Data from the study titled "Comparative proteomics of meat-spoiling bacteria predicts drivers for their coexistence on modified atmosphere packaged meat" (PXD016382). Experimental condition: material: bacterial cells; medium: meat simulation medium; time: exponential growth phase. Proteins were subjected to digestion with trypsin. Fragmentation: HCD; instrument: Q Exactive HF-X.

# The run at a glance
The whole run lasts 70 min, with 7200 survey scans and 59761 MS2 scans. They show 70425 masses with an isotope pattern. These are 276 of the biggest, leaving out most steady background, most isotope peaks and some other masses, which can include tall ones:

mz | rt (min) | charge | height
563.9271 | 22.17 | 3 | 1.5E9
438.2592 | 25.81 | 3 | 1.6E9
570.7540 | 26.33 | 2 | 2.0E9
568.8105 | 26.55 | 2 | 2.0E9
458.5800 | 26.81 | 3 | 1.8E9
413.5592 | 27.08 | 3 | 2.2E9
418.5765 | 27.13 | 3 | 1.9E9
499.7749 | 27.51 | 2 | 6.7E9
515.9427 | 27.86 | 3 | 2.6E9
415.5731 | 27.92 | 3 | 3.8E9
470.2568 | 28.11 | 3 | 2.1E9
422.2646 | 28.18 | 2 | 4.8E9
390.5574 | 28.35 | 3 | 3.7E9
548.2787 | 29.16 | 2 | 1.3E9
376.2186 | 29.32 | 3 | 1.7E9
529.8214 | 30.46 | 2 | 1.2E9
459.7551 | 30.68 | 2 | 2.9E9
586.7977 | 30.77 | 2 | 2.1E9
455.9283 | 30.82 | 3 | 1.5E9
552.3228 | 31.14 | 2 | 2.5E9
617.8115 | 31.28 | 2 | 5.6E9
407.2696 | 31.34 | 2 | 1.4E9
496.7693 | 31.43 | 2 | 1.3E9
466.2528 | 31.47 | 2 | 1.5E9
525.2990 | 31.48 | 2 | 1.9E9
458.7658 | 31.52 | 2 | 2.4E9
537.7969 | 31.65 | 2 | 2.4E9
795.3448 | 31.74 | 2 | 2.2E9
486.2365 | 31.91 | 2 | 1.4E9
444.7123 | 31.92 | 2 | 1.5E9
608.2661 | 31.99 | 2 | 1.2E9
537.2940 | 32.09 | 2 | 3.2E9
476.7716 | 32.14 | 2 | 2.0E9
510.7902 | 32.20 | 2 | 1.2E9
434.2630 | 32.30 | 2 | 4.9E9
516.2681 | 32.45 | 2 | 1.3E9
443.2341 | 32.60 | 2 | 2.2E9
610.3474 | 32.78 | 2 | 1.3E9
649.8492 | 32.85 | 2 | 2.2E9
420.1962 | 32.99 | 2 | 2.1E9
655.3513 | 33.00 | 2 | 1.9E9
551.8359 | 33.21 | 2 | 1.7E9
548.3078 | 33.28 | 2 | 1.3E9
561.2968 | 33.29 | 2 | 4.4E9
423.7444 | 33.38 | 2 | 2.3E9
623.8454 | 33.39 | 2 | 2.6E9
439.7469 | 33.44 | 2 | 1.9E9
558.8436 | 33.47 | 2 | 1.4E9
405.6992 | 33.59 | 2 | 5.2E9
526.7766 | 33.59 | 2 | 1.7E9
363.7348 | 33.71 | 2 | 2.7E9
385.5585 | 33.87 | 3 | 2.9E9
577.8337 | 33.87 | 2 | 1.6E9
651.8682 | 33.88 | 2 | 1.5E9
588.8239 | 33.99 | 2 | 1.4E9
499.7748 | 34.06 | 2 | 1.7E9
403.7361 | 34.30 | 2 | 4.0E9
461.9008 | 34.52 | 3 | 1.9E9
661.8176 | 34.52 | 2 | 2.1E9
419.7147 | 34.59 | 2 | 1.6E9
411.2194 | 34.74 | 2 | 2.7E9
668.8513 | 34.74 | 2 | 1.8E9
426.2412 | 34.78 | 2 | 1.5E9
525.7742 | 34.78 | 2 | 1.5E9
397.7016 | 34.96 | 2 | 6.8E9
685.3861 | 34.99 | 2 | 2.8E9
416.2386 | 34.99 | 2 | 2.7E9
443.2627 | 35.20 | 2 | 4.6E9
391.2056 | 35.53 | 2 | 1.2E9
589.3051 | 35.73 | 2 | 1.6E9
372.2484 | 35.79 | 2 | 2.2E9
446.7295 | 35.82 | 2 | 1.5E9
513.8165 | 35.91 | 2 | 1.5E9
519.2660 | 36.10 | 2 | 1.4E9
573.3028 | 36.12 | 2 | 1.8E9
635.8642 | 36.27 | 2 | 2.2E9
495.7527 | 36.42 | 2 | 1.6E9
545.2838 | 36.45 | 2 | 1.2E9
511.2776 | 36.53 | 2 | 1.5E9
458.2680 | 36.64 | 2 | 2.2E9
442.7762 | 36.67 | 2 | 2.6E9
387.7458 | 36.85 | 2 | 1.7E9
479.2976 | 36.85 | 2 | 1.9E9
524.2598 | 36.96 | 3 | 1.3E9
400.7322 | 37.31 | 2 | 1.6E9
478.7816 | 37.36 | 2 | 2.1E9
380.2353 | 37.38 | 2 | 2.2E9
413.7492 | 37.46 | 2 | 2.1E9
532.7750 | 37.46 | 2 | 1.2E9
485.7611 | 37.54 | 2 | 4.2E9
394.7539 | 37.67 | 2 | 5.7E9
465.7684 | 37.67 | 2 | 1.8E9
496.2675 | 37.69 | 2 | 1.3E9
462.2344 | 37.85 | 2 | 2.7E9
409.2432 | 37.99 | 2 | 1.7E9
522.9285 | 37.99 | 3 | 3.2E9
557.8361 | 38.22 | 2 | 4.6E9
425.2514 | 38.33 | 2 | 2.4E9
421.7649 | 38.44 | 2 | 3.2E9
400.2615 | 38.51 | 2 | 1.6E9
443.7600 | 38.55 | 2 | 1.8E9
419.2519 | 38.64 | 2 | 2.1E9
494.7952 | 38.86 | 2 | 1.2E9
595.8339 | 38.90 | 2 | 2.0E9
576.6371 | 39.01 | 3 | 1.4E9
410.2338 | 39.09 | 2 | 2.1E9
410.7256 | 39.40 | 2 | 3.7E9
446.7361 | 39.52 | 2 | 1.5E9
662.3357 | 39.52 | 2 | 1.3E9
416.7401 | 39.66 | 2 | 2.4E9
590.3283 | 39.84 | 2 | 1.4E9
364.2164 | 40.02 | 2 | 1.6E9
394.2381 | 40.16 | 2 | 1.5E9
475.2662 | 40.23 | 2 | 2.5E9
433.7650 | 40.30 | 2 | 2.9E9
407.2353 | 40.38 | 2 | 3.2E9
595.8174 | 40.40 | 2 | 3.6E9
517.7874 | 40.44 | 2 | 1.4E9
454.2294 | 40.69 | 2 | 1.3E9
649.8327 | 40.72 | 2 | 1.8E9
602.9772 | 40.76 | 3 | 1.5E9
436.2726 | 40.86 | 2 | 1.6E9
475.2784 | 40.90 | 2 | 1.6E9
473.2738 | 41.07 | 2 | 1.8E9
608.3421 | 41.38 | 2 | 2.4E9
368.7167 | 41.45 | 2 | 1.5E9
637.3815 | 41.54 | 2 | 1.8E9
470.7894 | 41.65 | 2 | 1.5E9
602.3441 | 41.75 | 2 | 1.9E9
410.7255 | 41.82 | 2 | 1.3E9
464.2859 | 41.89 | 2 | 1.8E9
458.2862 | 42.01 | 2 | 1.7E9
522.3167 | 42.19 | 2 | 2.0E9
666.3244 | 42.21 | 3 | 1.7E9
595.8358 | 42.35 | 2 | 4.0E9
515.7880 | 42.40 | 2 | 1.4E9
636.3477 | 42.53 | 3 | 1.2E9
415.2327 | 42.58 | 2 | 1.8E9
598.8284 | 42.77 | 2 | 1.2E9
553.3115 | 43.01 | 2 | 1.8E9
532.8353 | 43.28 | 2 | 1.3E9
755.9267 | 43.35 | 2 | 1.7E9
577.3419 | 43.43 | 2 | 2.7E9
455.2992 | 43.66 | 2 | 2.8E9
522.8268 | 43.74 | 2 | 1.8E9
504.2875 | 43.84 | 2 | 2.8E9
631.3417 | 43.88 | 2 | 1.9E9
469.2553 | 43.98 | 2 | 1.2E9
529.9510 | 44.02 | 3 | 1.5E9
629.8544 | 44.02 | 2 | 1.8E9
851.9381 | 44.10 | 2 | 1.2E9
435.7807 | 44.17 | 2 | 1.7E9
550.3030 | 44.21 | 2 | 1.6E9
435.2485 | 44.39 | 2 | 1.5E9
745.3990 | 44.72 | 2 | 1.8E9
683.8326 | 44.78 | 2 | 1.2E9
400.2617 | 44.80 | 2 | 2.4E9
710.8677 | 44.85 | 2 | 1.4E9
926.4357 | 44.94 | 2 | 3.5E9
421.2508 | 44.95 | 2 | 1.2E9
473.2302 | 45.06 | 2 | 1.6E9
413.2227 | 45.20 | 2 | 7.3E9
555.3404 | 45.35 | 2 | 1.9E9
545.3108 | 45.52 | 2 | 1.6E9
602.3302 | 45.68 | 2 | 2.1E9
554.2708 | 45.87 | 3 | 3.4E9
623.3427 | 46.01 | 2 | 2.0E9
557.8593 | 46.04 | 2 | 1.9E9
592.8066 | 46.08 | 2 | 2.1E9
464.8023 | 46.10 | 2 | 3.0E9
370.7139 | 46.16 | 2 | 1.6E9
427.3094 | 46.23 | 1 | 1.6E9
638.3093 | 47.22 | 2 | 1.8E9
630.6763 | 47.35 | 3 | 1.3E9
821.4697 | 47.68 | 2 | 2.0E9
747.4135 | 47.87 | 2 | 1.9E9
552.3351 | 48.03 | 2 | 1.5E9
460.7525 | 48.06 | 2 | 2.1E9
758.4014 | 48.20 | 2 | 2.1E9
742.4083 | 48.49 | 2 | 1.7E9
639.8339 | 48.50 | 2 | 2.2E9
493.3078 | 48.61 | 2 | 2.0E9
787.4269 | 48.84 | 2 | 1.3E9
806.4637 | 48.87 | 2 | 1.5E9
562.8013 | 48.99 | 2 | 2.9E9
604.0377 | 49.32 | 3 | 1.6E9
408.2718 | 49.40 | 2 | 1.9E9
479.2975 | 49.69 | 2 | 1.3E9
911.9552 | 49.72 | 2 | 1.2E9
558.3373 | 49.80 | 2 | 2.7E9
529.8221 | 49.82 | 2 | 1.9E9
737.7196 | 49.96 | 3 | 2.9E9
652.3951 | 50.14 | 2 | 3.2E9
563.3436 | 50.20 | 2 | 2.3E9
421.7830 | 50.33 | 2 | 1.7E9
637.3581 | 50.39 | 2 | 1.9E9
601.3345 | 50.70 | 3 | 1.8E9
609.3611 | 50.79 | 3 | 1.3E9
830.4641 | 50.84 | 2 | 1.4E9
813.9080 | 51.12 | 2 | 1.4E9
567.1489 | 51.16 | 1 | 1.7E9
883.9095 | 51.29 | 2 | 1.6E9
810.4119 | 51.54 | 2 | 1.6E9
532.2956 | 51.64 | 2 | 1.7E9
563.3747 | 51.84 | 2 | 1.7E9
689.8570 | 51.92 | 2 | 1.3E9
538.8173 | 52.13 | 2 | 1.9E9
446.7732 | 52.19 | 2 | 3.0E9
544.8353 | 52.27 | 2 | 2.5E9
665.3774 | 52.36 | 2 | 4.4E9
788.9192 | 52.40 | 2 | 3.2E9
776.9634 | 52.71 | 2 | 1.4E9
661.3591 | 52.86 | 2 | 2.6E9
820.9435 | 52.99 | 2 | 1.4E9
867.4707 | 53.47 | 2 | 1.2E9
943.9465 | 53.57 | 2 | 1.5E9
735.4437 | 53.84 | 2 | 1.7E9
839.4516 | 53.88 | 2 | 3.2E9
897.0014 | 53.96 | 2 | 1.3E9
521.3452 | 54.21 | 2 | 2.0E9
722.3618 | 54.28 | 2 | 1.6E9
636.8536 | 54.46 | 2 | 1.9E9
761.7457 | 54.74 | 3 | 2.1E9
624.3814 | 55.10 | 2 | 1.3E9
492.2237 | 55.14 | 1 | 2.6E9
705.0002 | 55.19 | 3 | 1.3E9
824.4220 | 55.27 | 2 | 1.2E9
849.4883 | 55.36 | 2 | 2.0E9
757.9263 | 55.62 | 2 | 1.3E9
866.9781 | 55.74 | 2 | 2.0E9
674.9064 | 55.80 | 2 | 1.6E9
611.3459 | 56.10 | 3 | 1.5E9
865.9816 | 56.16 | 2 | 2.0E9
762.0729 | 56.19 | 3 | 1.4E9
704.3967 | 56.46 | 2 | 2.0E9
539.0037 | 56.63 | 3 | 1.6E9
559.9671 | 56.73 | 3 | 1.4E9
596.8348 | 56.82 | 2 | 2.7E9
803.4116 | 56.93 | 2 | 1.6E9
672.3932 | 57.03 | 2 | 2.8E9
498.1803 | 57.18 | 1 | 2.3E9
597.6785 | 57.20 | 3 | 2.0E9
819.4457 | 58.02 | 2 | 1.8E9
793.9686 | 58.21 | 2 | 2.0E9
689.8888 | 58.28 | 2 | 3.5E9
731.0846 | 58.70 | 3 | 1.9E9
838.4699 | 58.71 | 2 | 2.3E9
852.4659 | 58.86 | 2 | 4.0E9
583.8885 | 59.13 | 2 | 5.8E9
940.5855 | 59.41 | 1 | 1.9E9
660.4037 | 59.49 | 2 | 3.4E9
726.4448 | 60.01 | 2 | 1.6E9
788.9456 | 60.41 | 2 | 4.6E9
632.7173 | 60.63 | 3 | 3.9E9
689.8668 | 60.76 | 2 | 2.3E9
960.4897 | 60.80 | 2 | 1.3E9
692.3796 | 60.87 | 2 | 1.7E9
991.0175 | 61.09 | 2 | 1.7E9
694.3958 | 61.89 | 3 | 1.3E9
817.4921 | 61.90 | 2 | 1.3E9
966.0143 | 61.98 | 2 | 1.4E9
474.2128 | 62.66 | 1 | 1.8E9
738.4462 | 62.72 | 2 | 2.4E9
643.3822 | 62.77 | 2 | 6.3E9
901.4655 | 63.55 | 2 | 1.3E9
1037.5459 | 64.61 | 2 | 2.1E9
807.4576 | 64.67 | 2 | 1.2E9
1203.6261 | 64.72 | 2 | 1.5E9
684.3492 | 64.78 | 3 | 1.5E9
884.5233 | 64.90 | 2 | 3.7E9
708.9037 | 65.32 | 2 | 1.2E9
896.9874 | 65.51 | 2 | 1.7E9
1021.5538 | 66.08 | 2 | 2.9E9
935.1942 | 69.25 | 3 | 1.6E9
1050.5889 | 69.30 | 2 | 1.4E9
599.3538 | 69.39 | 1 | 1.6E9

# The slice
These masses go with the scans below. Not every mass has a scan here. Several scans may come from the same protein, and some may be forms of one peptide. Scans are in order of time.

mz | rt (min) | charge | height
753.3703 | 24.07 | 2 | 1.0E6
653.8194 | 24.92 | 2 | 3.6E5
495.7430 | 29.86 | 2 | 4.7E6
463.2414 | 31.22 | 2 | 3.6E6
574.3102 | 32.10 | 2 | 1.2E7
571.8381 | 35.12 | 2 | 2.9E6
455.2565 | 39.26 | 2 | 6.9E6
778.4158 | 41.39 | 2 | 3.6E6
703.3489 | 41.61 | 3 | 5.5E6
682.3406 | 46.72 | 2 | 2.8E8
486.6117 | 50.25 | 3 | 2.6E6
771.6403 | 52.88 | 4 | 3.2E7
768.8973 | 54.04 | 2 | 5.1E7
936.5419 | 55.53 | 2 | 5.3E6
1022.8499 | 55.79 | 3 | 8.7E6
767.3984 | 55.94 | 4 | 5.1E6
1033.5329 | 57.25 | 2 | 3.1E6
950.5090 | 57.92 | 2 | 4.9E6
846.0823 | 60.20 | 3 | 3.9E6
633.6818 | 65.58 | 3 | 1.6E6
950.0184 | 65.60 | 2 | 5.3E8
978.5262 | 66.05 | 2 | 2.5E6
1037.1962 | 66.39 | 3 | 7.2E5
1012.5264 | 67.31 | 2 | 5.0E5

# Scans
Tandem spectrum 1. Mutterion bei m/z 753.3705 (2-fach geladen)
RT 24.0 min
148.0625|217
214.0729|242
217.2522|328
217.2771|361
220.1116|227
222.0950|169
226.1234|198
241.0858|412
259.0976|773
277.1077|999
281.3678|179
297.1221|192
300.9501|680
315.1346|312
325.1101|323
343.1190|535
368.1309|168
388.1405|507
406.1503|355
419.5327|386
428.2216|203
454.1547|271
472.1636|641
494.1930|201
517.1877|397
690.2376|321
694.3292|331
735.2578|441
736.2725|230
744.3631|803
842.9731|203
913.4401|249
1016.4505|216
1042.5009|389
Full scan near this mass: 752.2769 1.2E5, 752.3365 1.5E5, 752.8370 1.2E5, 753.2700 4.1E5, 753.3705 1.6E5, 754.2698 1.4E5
Matched peaks: none made
Match: no confident match

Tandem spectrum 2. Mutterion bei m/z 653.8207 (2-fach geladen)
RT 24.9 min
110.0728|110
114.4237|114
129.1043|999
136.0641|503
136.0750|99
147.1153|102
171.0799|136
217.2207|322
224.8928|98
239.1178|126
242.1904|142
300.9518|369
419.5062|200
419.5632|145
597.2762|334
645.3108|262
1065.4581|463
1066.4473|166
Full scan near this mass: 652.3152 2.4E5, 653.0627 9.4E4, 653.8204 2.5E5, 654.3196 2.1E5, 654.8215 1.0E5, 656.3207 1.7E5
Matched peaks: none made
Match: unidentified

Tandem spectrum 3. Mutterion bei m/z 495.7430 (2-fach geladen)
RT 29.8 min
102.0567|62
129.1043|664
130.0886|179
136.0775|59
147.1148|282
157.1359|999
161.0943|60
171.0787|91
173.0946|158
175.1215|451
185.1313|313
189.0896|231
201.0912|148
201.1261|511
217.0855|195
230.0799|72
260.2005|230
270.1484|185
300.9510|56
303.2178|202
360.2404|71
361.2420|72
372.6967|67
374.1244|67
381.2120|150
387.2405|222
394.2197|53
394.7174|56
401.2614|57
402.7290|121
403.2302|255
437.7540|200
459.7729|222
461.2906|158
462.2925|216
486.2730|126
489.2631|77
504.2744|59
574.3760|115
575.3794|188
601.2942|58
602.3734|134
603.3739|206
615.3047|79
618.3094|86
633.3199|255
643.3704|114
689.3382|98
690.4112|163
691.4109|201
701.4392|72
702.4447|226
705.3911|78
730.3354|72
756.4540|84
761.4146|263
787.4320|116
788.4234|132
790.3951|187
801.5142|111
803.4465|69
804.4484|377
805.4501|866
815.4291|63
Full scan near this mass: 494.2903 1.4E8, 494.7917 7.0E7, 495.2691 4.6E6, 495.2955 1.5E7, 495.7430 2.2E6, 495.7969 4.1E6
Matched peaks:
102.0567  imm E
173.0946  a2
175.1215  y1
201.0912  b2
489.2631  y3
618.3094  y4
790.3951  y6
Match: AETAEWQR, probability 90%
Protein: Nuclease SbcCD subunit C (BTBSAS_190030, A0A2X0S0K7)

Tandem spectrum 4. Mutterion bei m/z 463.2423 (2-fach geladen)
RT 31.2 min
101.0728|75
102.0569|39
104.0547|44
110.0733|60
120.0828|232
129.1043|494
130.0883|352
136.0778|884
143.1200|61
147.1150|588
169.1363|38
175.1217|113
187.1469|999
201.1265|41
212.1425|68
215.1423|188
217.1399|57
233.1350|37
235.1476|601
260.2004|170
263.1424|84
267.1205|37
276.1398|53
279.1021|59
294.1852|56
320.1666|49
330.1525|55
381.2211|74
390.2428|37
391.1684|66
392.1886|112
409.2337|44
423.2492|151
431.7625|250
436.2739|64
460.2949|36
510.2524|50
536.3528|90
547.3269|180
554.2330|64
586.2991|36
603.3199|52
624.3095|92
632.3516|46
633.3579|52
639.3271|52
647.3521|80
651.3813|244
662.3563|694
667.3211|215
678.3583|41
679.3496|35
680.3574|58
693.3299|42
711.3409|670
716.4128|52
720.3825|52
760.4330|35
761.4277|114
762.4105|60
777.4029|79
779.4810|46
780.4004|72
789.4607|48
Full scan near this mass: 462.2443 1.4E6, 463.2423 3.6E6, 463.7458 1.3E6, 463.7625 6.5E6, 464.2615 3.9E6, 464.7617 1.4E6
Matched peaks:
102.0569  imm E
120.0828  imm F
129.1043  y1-H2O
130.0883  y1-NH3
147.1150  y1
187.1469  a2
215.1423  b2
294.1852  y2
381.2211  y3
624.3095  y6
693.3299  y7-H2O
711.3409  y7
Match: TLSGGESFK, probability 99%
Protein: Nuclease SbcCD subunit C (BTBSAS_190030, A0A2X0S0K7)
Probable second peptide in the scan: YVDSTLAR (2+), giving y1 175.1217, b2 263.1424, y4 460.2949, y5 547.3269, y6 662.3563, y7 761.4277

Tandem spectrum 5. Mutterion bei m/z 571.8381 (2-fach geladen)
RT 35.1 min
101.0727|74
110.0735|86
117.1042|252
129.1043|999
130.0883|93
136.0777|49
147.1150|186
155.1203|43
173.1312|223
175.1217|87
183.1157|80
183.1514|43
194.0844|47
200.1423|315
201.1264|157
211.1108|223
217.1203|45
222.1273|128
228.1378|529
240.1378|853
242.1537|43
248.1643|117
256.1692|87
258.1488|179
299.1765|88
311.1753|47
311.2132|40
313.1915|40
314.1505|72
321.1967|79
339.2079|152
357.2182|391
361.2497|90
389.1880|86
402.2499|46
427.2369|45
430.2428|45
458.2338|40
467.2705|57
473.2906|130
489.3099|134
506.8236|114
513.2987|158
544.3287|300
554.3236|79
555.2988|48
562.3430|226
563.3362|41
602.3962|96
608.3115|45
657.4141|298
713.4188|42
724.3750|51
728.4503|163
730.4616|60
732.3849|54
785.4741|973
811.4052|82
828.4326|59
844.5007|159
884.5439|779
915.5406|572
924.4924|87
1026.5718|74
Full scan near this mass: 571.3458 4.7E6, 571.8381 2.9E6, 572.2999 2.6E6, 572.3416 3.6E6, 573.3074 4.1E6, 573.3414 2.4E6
Matched peaks:
101.0727  imm Q
129.1043  y1-H2O
130.0883  y1-NH3
147.1150  y1
200.1423  a2
211.1108  b2-NH3
228.1378  b2
248.1643  y2
299.1765  b3
314.1505  internal-QAN
357.2182  y6-NH3 2+
361.2497  y3
427.2369  internal-ANQI
489.3099  y4
513.2987  y9-H2O 2+
602.3962  y5
730.4616  y6
844.5007  y7
915.5406  y8
1026.5718  y9-NH3
Match: VQANQIQLTK, probability 99%
Protein: Nuclease SbcCD subunit C (BTBSAS_190030, A0A2X0S0K7)
Probable second peptide in the scan: EKVGALAANIR (2+), giving y1 175.1217, b2 258.1488, y3 402.2499, y4 473.2906, y5 544.3287, y6 657.4141, y7 728.4503, y8 785.4741, y9 884.5439

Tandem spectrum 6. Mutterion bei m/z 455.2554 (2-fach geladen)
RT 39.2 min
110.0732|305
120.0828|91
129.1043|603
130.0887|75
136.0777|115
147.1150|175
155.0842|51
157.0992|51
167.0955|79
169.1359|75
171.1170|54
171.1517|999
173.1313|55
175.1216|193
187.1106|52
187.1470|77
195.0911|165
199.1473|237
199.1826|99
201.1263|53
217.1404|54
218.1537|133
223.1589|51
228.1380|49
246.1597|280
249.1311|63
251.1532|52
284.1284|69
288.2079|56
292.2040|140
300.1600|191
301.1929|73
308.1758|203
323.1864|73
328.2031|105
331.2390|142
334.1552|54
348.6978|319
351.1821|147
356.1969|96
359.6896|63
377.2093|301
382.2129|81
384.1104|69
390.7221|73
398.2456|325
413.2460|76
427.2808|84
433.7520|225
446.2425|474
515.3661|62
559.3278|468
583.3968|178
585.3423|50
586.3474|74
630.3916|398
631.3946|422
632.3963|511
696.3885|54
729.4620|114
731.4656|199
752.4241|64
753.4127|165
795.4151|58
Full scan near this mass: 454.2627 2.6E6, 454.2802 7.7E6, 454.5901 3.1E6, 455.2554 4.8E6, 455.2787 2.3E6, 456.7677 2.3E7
Matched peaks:
110.0732  imm H
129.1043  a1
157.0992  b1
175.1216  y1
246.1597  y2
308.1758  internal-GHI
323.1864  a3
348.6978  y6 2+
351.1821  b3
377.2093  y7 2+
446.2425  y4
559.3278  y5
696.3885  y6
753.4127  y7
Match: (+43.01)-IGHIAEAR, probability 85%
Protein: Pyridoxal 5'-phosphate synthase subunit PdxS (pdxS, A0A1D2KR74)

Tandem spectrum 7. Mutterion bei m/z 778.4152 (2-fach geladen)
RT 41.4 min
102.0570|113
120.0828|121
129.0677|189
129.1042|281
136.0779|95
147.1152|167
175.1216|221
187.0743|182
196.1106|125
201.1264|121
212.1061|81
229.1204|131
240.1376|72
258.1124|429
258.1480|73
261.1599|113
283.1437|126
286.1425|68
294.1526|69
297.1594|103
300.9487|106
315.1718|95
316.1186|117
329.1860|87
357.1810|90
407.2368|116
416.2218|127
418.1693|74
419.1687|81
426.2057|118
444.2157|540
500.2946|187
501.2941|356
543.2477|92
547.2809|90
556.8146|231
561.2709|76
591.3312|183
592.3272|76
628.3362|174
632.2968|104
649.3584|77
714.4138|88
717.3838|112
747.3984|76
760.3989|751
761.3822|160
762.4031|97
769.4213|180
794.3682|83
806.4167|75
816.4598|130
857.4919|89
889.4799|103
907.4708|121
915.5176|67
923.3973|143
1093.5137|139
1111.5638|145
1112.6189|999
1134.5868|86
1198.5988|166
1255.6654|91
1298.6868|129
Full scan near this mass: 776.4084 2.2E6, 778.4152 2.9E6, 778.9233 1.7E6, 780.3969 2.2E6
Matched peaks:
102.0570  a1
175.1216  y1
240.1376  b2-H2O
258.1480  b2
297.1594  b3-H2O
315.1718  b3
416.2218  a4
426.2057  b4-H2O
444.2157  b4
556.8146  y11 2+
857.4919  y8
1112.6189  y11
1298.6868  y13
Match: T(+27.99)KGEPGTGNIVEAVR, probability 20%; (+27.99)-TKGEPGTGNIVEAVR, probability 20%
Same sequence; the site is what is uncertain.
Protein: Pyridoxal 5'-phosphate synthase subunit PdxS (pdxS, A0A1D2KR74), if the peptide is right

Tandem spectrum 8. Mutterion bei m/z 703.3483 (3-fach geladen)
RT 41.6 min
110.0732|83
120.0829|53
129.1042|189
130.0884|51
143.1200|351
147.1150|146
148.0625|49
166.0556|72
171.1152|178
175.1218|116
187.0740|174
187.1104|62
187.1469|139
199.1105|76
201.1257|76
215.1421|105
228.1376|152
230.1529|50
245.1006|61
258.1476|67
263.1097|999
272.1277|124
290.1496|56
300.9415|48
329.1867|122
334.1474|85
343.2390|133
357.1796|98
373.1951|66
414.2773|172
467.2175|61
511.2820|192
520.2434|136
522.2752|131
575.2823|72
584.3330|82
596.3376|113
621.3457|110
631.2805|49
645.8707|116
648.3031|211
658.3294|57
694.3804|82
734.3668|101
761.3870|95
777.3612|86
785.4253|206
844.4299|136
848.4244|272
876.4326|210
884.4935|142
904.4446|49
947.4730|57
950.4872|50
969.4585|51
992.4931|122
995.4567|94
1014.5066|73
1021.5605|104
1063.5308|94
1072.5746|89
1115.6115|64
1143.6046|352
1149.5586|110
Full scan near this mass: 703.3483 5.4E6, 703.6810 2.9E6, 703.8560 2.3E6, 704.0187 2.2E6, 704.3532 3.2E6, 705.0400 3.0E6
Matched peaks:
143.1200  a2
171.1152  b2
175.1218  y1
228.1376  b3
290.1496  y2
329.1867  a4
334.1474  internal-VM(+15.99)S
357.1796  b4
373.1951  internal-PM(+15.99)K
520.2434  y4
631.2805  y5-NH3
648.3031  y5
658.3294  internal-PM(+15.99)KGID
761.3870  y6
844.4299  y15-CH4SO 2+
848.4244  y7
876.4326  y15 2+
969.4585  y17 2+
995.4567  y8
1014.5066  b10
Match: GLGEPM(+15.99)KGIDVM(+15.99)SLQTEDR, probability 99%
Protein: Pyridoxal 5'-phosphate synthase subunit PdxS (pdxS, A0A1D2KR74)

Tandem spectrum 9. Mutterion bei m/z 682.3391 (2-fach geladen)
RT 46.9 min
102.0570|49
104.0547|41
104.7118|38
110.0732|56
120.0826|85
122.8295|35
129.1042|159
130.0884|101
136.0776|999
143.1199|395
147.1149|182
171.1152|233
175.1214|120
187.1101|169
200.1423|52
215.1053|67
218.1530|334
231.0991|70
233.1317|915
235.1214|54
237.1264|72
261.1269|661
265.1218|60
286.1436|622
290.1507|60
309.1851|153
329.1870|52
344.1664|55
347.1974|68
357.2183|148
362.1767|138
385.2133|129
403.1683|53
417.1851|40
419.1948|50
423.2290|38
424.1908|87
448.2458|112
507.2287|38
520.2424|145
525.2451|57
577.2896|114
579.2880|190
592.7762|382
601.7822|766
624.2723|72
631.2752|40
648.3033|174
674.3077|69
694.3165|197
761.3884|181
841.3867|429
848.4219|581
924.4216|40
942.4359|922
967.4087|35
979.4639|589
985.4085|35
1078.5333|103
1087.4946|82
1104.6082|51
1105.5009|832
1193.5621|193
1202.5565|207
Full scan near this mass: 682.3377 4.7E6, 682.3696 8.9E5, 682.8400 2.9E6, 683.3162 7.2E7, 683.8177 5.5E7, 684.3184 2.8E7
Relative to scan 8, this peptide measures about 744.36 Da lighter. Recurring here: scan 8's b2, y1, y2, y4, y5, y6 and y7.
Matched peaks:
102.0570  imm E
104.0547  imm M
143.1199  a2
171.1152  b2
175.1214  y1
286.1436  b3
290.1507  y2
329.1870  internal-SLQ
357.2183  a4
385.2133  b4
419.1948  y3
520.2424  y4
631.2752  y5-NH3
648.3033  y5
761.3884  y6
848.4219  y7
979.4639  y8
1078.5333  y9
1193.5621  y10
Match: GIDVMSLQTEDR, probability 99%
Protein: Pyridoxal 5'-phosphate synthase subunit PdxS (pdxS, A0A1D2KR74)
Probable second peptide in the scan: YPYTFDMTEAK (2+), giving y1 147.1149, y2 218.1530, b2 261.1269, y3 347.1974, b3 424.1908, y4 448.2458, b4 525.2451, y5 579.2880, y6 694.3165, y7 841.3867, y8 942.4359, y9 1105.5009, y10 1202.5565

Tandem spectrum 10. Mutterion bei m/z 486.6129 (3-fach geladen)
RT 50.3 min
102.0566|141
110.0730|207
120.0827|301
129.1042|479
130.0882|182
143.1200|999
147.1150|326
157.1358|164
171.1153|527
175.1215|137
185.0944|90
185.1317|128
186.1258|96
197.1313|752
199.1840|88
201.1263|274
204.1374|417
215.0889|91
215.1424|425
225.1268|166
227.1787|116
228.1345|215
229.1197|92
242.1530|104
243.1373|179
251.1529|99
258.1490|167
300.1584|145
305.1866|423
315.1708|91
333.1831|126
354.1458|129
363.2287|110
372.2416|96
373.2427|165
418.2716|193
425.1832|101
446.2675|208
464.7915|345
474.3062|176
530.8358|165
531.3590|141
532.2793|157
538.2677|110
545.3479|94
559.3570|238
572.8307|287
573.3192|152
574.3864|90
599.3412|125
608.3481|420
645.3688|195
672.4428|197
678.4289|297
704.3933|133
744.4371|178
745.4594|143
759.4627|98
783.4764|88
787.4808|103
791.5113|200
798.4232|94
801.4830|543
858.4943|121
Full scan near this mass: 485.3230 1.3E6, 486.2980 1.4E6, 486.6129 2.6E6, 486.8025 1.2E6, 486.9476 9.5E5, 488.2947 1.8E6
Matched peaks:
102.0566  a1
110.0730  imm H
120.0827  imm F
129.1042  y1-H2O
130.0882  y1-NH3
147.1150  y1
186.1258  y2-H2O
201.1263  y4-NH3 2+
204.1374  y2
215.1424  a2
225.1268  b2-H2O
243.1373  b2
305.1866  y3
354.1458  internal-SEH
418.2716  y4
425.1832  internal-ASEH
464.7915  y8 2+
531.3590  y5
572.8307  y10 2+
599.3412  y11-H2O 2+
608.3481  y11 2+
678.4289  y6
791.5113  y7
Match: ELASEHIFLITGK, probability 99%
Protein: Nuclease SbcCD subunit C (BTBSAS_190030, A0A2X0S0K7)

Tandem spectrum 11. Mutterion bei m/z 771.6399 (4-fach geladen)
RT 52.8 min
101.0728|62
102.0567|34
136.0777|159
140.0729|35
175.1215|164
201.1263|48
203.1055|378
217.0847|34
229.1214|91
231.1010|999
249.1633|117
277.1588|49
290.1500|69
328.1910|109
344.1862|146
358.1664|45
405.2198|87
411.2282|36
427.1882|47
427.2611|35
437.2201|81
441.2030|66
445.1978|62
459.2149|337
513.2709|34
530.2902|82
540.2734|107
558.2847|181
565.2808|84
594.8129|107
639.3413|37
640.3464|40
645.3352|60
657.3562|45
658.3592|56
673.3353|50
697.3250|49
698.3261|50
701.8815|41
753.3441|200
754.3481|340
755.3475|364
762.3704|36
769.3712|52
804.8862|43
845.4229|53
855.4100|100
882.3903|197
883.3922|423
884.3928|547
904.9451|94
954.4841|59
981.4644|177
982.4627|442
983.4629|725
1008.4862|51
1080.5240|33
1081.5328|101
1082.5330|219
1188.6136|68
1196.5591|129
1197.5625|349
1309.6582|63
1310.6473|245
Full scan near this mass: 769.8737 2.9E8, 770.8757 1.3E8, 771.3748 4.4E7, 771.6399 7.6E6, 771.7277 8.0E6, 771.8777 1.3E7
Matched peaks:
102.0567  imm E
136.0777  imm Y
427.2611  b4
594.8129  y10 2+
645.3352  y11 2+
701.8815  y12 2+
845.4229  b8
1008.4862  b9
1188.6136  y10
Match: ILEAM(+15.99)GVDYIDESEVLTPADEEHHLLK picked at isotope +1, probability 80%
Protein: Pyridoxal 5'-phosphate synthase subunit PdxS (pdxS, A0A1D2KR74), if the peptide is right

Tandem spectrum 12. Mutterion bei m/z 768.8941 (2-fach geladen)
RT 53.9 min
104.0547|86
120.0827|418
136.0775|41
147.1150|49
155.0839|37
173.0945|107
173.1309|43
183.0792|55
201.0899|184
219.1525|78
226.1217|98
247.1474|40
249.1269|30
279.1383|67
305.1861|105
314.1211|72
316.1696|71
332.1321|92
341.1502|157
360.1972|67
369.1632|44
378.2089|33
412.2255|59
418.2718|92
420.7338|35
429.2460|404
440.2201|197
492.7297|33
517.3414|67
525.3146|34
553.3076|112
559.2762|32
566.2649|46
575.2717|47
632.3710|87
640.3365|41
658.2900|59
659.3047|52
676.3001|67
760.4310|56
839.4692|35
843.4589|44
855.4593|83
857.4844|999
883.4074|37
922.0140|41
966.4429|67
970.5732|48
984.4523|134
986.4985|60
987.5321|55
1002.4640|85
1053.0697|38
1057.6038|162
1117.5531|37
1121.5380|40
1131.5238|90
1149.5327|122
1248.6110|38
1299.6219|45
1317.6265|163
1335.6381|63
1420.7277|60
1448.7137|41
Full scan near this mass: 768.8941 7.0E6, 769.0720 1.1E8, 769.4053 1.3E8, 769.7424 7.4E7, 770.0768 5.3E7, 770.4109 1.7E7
Matched peaks: none made
Match: none found

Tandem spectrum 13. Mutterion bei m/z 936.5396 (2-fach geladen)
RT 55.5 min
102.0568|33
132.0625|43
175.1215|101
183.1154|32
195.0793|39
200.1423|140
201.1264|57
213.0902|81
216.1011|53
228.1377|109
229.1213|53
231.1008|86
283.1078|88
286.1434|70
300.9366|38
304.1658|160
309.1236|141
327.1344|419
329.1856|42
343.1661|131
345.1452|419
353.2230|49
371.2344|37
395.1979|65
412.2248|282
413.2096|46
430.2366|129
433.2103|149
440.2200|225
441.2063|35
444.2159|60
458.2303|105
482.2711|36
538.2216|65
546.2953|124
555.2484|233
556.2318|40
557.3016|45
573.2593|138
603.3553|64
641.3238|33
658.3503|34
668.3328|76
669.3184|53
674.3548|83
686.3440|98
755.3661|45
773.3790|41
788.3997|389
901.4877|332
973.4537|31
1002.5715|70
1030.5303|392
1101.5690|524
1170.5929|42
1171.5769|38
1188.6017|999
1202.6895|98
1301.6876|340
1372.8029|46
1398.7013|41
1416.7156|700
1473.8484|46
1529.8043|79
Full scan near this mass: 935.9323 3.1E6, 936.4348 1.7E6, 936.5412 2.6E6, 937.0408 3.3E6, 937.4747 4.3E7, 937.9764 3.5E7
Matched peaks:
102.0568  a1
201.1264  a2
229.1213  b2
286.1434  b3
371.2344  y3-NH3
482.2711  b5-H2O
557.3016  b6
603.3553  y6
1002.5715  y10
1202.6895  y12
1372.8029  y14
1473.8484  y15
Match: EVGITGITVTNALGTGLQK, probability 90%
Protein: Nitrogen-regulated PII-like regulator protein (glnK, A0A1D2LXF0)
Probable second peptide in the scan: ETNIDLSAEINQLEER (2+), giving y1 175.1215, b2 231.1008, y2 304.1658, b3 345.1452, y3 433.2103, b4 458.2303, y4 546.2953, b5 573.2593, y5 674.3548, b6 686.3440, b7 773.3790, y6 788.3997, y7 901.4877, y8 1030.5303, y9 1101.5690, y10 1188.6017, y11 1301.6876, y12 1416.7156, y13 1529.8043

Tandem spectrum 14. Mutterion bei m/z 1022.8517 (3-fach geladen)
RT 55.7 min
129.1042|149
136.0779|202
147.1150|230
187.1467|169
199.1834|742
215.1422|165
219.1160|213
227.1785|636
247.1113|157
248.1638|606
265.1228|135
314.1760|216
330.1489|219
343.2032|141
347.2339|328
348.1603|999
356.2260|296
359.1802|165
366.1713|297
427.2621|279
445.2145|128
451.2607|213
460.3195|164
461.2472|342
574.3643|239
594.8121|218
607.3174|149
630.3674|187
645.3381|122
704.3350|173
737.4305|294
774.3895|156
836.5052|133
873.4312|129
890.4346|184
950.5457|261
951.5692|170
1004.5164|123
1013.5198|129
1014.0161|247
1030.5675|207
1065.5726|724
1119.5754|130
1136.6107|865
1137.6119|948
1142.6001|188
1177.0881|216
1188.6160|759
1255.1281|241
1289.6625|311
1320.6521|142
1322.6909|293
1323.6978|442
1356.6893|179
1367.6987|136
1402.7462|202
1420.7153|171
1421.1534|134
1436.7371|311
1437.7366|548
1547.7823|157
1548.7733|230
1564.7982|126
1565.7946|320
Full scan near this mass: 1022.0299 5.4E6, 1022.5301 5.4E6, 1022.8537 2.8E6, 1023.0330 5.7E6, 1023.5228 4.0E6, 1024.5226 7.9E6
Matched peaks:
129.1042  y1-H2O
136.0779  imm Y
147.1150  y1
187.1467  y3 2+
199.1834  a2
227.1785  b2
314.1760  internal-LEA
356.2260  b3
359.1802  internal-AMGV
427.2621  b4
445.2145  internal-LEAM
594.8121  y10 2+
645.3381  y11 2+
1119.5754  y19 2+
1177.0881  y20 2+
1188.6160  y10
1255.1281  y22 2+
1289.6625  y11
1320.6521  y23 2+
1402.7462  y12
Match: ILEAMGVDYIDESEVLTPADEEHHLLK, probability 90%
Protein: Pyridoxal 5'-phosphate synthase subunit PdxS (pdxS, A0A1D2KR74)

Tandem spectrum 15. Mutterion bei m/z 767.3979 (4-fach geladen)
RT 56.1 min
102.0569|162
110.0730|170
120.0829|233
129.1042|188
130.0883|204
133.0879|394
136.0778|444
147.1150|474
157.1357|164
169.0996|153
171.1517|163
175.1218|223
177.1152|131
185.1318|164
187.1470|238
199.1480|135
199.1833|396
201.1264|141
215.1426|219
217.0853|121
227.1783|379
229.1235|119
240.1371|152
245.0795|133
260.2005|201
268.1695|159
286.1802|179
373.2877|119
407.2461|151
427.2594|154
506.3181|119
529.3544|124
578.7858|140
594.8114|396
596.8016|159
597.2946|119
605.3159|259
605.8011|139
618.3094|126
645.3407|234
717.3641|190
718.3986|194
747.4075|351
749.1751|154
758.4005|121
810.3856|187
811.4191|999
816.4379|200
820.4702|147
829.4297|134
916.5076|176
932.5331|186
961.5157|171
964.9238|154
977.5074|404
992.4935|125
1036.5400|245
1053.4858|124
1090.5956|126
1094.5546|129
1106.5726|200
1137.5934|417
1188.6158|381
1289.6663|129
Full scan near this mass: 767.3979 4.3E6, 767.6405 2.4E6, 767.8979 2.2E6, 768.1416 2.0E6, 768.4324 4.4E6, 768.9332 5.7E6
The same neutral mass as scan 14, at another charge and at about the same time. The peaks in common include that scan's b2, b4, y1, y3 2+, y10, y10 2+, y11 and y11 2+.
Matched peaks:
102.0569  imm E
110.0730  imm H
129.1042  y1-H2O
130.0883  y1-NH3
136.0778  imm Y
147.1150  y1
187.1470  y3 2+
199.1833  a2
227.1783  b2
260.2005  y2
373.2877  y3
427.2594  b4
594.8114  y10 2+
645.3407  y11 2+
811.4191  b8-H2O
829.4297  b8
992.4935  b9
1188.6158  y10
1289.6663  y11
Match: ILEAMGVDYIDESEVLTPADEEHHLLK, probability 90%
Protein: Pyridoxal 5'-phosphate synthase subunit PdxS (pdxS, A0A1D2KR74)

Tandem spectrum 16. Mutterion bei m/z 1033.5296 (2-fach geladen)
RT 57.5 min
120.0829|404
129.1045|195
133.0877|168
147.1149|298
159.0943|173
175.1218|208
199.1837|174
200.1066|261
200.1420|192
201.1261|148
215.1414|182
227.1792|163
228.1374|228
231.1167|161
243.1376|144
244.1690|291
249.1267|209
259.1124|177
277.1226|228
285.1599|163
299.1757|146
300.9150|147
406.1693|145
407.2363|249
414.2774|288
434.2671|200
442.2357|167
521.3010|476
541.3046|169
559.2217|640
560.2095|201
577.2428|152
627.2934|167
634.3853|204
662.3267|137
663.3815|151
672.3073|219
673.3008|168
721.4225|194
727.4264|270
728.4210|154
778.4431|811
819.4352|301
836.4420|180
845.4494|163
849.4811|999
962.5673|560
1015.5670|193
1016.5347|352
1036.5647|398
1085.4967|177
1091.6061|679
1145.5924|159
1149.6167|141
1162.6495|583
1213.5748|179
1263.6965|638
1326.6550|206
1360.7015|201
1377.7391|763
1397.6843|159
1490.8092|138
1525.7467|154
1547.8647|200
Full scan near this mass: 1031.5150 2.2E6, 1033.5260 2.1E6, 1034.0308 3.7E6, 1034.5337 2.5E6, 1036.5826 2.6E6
Matched peaks:
120.0829  imm F
175.1218  y1
215.1414  a2
243.1376  b2
442.2357  b4
541.3046  b5
627.2934  y5
836.4420  b8-NH3
1085.4967  y9
1213.5748  y10
1326.6550  b12
1397.6843  y12
1525.7467  y13
Match: EIAQVQALQTDELM(+15.99)AFSR, probability 85%
Protein: Pyridoxal 5'-phosphate synthase subunit PdxS (pdxS, A0A1D2KR74)

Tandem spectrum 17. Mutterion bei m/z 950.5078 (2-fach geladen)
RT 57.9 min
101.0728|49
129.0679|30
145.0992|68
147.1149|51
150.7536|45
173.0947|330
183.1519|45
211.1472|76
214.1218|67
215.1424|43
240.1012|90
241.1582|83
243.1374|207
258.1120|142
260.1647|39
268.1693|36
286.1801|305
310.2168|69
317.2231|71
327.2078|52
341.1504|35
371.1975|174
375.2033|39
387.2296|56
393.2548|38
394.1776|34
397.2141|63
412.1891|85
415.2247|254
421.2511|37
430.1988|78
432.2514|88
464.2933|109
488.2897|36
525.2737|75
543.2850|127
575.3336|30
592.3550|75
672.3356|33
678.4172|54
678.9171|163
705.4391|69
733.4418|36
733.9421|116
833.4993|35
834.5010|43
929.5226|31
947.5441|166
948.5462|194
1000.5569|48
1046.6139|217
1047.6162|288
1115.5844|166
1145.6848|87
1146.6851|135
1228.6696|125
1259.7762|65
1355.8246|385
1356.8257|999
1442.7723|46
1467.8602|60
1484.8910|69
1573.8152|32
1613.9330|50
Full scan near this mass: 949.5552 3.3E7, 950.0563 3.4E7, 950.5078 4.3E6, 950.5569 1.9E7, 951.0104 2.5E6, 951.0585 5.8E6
Matched peaks:
101.0728  imm Q
214.1218  b3
327.2078  b4
375.2033  y3
488.2897  y4
929.5226  y8
1000.5569  y9
1115.5844  y10
1228.6696  y11
1442.7723  y13
1573.8152  y14
Match: GGVIMDVIN(+0.98)AEQAIIAER, probability 90%
Protein: Pyridoxal 5'-phosphate synthase subunit PdxS (pdxS, A0A1D2KR74)

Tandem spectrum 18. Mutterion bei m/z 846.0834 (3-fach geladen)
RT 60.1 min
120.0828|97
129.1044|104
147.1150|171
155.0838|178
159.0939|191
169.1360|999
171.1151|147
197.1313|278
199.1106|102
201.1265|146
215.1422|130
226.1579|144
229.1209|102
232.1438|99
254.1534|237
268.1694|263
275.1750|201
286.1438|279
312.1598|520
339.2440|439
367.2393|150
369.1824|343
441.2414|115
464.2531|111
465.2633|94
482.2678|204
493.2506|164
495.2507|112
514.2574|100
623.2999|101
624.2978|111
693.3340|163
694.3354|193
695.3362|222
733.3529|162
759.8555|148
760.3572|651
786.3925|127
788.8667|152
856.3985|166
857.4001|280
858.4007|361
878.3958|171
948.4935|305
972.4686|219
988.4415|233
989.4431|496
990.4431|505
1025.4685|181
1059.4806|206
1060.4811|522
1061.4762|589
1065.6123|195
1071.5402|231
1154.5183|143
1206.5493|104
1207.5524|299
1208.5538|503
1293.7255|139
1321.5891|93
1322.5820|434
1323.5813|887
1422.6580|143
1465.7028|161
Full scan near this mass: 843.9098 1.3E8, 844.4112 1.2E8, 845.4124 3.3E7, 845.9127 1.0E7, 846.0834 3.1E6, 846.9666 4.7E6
Matched peaks:
120.0828  imm F
159.0939  imm W
733.3529  y13 2+
786.3925  b7
878.3958  y8
972.4686  b8
1025.4685  y9
1071.5402  b9
1154.5183  y10
1465.7028  y13
Match: VHDYLSAWVPTIEFSTDDDVAR, probability 90%
Protein: DUF2785 domain-containing protein (CNY62_05780, A0A291BXL7)

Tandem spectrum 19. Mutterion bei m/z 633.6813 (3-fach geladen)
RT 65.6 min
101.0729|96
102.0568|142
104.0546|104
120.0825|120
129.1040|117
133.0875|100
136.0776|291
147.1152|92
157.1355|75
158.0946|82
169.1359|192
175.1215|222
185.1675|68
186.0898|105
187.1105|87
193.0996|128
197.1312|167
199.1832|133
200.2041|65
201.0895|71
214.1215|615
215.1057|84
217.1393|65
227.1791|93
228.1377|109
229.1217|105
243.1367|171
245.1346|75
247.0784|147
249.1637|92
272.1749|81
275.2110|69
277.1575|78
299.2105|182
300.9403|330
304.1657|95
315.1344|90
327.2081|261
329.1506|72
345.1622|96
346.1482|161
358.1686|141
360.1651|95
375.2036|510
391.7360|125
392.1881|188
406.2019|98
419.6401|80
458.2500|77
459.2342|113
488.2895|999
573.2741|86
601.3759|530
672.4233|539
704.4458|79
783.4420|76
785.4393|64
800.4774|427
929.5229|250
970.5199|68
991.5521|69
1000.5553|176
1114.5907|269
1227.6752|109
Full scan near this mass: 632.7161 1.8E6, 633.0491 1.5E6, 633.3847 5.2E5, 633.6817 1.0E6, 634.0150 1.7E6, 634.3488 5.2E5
Relative to scan 17, this peptide measures about 0.98 Da lighter. Shared peaks include that scan's b3, b4, y3, y4, y8 and y9. Moved by the same mass: that scan's y10 to 1114.5907, y11 to 1227.6752.
Matched peaks:
101.0729  imm Q
102.0568  imm E
104.0546  imm M
158.0946  y1-NH3
175.1215  y1
186.0898  internal-NA
187.1105  internal-DV-CO
199.1832  internal-II-CO
201.0895  internal-AE
214.1215  b3
215.1057  internal-DV
217.1393  internal-IM-CO
227.1791  internal-II
228.1377  internal-IN
245.1346  internal-IM
247.0784  internal-MD
299.2105  a4
304.1657  y2
315.1344  internal-NAE
327.2081  b4
329.1506  internal-AEQ
346.1482  internal-MDV
360.1651  internal-IMD
375.2036  y3
391.7360  y7-H2O 2+
458.2500  b5
459.2342  internal-VIMD
488.2895  y4
573.2741  b6
601.3759  y5
783.4420  y7-NH3
785.4393  b8
800.4774  y7
929.5229  y8
970.5199  b10
1000.5553  y9
1114.5907  y10
1227.6752  y11
Match: GGVIMDVINAEQAIIAER, probability 99%
Protein: Pyridoxal 5'-phosphate synthase subunit PdxS (pdxS, A0A1D2KR74)

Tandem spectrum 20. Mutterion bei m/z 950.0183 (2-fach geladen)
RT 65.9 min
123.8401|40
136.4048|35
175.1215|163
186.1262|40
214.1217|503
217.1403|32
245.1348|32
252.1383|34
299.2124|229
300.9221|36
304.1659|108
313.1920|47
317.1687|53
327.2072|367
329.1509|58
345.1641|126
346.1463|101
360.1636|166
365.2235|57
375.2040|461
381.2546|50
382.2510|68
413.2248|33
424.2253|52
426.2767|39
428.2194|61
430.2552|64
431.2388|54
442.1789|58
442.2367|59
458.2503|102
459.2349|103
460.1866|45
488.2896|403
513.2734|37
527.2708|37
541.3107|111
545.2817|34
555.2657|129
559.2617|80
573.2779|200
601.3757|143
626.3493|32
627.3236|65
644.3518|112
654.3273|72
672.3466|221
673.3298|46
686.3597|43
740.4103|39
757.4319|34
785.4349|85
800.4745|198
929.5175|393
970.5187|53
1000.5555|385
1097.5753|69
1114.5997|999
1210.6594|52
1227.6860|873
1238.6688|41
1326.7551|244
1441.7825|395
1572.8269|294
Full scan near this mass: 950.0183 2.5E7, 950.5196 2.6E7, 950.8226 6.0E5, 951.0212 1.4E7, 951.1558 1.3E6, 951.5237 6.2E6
The same neutral mass as scan 19, in a different charge state and at about the same time. Recurring here: scan 19's y3, y4, y5, y7, y8, y9, y10 and y11.
Matched peaks:
175.1215  y1
186.1262  a3
214.1217  b3
217.1403  internal-IM-CO
245.1348  internal-IM
299.2124  a4
304.1659  y2
313.1920  internal-QAI
327.2072  b4
329.1509  internal-AEQ
346.1463  internal-MDV
360.1636  internal-IMD
375.2040  y3
426.2767  internal-QAII
428.2194  internal-INAE
430.2552  a5
442.2367  internal-DVIN
458.2503  b5
459.2349  internal-VIMD
488.2896  y4
545.2817  a6
555.2657  b6-H2O
573.2779  b6
601.3757  y5
644.3518  a7
672.3466  b7
785.4349  b8
800.4745  y7
929.5175  y8
970.5187  b10
1000.5555  y9
1097.5753  y10-NH3
1114.5997  y10
1210.6594  y11-NH3
1227.6860  y11
1326.7551  y12
1441.7825  y13
1572.8269  y14
Match: GGVIMDVINAEQAIIAER, probability 99%
Protein: Pyridoxal 5'-phosphate synthase subunit PdxS (pdxS, A0A1D2KR74)

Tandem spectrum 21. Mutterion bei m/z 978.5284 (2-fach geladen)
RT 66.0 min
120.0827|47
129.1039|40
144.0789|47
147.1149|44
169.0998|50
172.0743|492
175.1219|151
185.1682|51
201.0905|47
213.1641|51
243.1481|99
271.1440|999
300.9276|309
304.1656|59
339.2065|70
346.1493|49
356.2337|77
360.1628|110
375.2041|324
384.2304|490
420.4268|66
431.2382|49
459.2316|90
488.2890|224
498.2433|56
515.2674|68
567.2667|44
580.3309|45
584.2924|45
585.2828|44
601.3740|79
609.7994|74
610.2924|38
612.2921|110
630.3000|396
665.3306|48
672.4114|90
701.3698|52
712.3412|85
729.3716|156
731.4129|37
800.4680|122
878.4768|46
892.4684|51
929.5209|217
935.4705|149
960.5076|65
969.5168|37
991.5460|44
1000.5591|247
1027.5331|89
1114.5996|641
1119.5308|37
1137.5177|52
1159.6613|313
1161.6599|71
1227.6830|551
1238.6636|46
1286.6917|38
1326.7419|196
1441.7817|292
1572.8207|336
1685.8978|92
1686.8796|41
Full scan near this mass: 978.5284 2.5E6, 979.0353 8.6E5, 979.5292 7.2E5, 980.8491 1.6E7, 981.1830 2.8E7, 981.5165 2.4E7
Compared with scan 19, this peptide measures about 57.02 Da heavier. The peaks in common include that scan's y3, y4, y5, y7, y8, y9, y10 and y11. Moved by the same mass: scan 19's b3 to 271.1440, b4 to 384.2304, b5 to 515.2674, b6 to 630.3000, b10 to 1027.5331.
Matched peaks:
144.0789  a2
172.0743  b2
175.1219  y1
185.1682  internal-VI-CO
201.0905  internal-AE
213.1641  internal-VI
243.1481  a3
271.1440  b3
304.1656  y2
346.1493  internal-MDV
356.2337  a4
360.1628  internal-IMD
375.2041  y3
384.2304  b4
459.2316  internal-VIMD
488.2890  y4
515.2674  b5
601.3740  y5
612.2921  b6-H2O
630.3000  b6
672.4114  y6
701.3698  a7
729.3716  b7
800.4680  y7
929.5209  y8
969.5168  p-H2O 2+
1000.5591  y9
1027.5331  b10
1114.5996  y10
1227.6830  y11
1326.7419  y12
1441.7817  y13
1572.8207  y14
1685.8978  y15
Match: (+57.02)-GGVIMDVINAEQAIIAER, probability 75%
Protein: Pyridoxal 5'-phosphate synthase subunit PdxS (pdxS, A0A1D2KR74), if the peptide is right

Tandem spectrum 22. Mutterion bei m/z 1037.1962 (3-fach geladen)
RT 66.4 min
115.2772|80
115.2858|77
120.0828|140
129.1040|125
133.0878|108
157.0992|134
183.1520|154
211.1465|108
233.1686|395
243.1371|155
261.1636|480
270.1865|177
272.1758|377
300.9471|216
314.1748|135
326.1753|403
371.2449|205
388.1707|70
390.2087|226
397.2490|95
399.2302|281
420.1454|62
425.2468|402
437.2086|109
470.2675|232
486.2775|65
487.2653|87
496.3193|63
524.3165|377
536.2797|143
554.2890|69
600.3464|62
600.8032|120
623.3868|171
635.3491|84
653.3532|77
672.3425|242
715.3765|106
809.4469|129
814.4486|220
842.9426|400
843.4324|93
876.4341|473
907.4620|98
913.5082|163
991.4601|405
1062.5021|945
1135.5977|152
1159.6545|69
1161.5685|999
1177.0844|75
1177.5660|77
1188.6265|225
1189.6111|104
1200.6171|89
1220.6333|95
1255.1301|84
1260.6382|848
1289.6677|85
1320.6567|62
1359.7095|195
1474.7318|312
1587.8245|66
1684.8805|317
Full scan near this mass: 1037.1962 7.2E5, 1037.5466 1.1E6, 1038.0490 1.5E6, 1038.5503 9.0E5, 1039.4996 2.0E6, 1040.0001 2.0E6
Matched peaks:
129.1040  a1
157.0992  b1
270.1865  b2
399.2302  b3
470.2675  b4
1177.0844  y20 2+
1188.6265  y10
1255.1301  y22 2+
1289.6677  y11
1320.6567  y23 2+
Match: (+43.01)-ILEAMGVDYIDESEVLTPADEEHHLLK, probability 30%
Protein: Pyridoxal 5'-phosphate synthase subunit PdxS (pdxS, A0A1D2KR74), if the peptide is right

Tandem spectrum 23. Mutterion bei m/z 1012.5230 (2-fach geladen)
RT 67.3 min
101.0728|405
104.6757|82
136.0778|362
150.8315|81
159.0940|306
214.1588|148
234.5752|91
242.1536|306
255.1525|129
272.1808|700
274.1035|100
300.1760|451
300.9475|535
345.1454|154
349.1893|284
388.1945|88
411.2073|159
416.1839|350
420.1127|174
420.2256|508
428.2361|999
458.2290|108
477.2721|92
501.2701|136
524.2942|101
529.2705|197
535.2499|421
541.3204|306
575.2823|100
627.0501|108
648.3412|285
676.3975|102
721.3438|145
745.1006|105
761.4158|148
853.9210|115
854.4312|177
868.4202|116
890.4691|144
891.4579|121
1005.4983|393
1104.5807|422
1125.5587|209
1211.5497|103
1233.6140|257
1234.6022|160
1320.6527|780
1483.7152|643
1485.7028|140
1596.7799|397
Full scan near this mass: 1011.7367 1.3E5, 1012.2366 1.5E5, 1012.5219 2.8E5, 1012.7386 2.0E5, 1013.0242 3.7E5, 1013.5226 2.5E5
Matched peaks:
101.0728  imm Q
136.0778  imm Y
159.0940  imm W
214.1588  internal-LQ-CO
242.1536  internal-LQ
272.1808  a2
300.1760  b2
349.1893  y3
411.2073  b3-NH3
420.2256  y4
428.2361  b3
524.2942  b4-NH3
535.2499  y5
541.3204  b4
648.3412  y6
761.4158  y7
853.9210  y15-H2O 2+
890.4691  y8
1005.4983  y9
1104.5807  y10
1233.6140  y11
1320.6527  y12
1483.7152  y13
1596.7799  y14
Match: WLQLYSEVDELLDASSR, probability 90%
Protein: Nuclease SbcCD subunit C (BTBSAS_190030, A0A2X0S0K7)

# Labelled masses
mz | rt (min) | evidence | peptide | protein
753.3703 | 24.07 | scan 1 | no label | -
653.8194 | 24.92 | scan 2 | no label | -
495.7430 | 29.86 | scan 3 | AETAEWQR | Nuclease SbcCD subunit C (A0A2X0S0K7)
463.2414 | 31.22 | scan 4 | TLSGGESFK | Nuclease SbcCD subunit C (A0A2X0S0K7)
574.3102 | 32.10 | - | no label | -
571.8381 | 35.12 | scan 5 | VQANQIQLTK | Nuclease SbcCD subunit C (A0A2X0S0K7)
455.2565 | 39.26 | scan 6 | (+43.01)-IGHIAEAR | pdxS
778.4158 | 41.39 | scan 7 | T(+27.99)KGEPGTGNIVEAVR (only a guess) | pdxS, if the peptide is right
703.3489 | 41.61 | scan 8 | GLGEPM(+15.99)KGIDVM(+15.99)SLQTEDR | pdxS
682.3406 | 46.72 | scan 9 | GIDVMSLQTEDR | pdxS
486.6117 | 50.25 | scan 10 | ELASEHIFLITGK | Nuclease SbcCD subunit C (A0A2X0S0K7)
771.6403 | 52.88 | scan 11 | ILEAM(+15.99)GVDYIDESEVLTPADEEHHLLK picked at isotope +1 (uncertain) | pdxS, if the peptide is right
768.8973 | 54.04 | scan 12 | no label | -
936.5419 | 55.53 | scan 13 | EVGITGITVTNALGTGLQK | glnK
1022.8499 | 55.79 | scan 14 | ILEAMGVDYIDESEVLTPADEEHHLLK | pdxS
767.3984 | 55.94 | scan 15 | ILEAMGVDYIDESEVLTPADEEHHLLK | pdxS
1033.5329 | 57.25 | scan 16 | EIAQVQALQTDELM(+15.99)AFSR | pdxS
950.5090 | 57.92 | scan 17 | GGVIMDVIN(+0.98)AEQAIIAER | pdxS
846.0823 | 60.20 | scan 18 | VHDYLSAWVPTIEFSTDDDVAR | DUF2785 domain-containing protein (A0A291BXL7)
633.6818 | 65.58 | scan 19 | GGVIMDVINAEQAIIAER | pdxS
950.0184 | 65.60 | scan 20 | GGVIMDVINAEQAIIAER | pdxS
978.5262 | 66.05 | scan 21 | (+57.02)-GGVIMDVINAEQAIIAER (uncertain) | pdxS, if the peptide is right
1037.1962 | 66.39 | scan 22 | (+43.01)-ILEAMGVDYIDESEVLTPADEEHHLLK (only a guess) | pdxS, if the peptide is right
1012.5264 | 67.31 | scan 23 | WLQLYSEVDELLDASSR | Nuclease SbcCD subunit C (A0A2X0S0K7)

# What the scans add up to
- Scans 3, 4, 5, 10 and 23: 5 peptides of Nuclease SbcCD subunit C (BTBSAS_190030, A0A2X0S0K7). These scans cover residues 24-36, 372-379, 452-468, 703-712 and 933-941 of its 1030 residues.
- Scans 6, 8, 9, 14, 15, 16, 17, 19 and 20: 6 peptides of Pyridoxal 5'-phosphate synthase subunit PdxS (pdxS, A0A1D2KR74). These scans cover residues 20-37, 85-119, 171-188 and 271-289 of its 295 residues. Scans 7, 11, 21 and 22 may belong here too.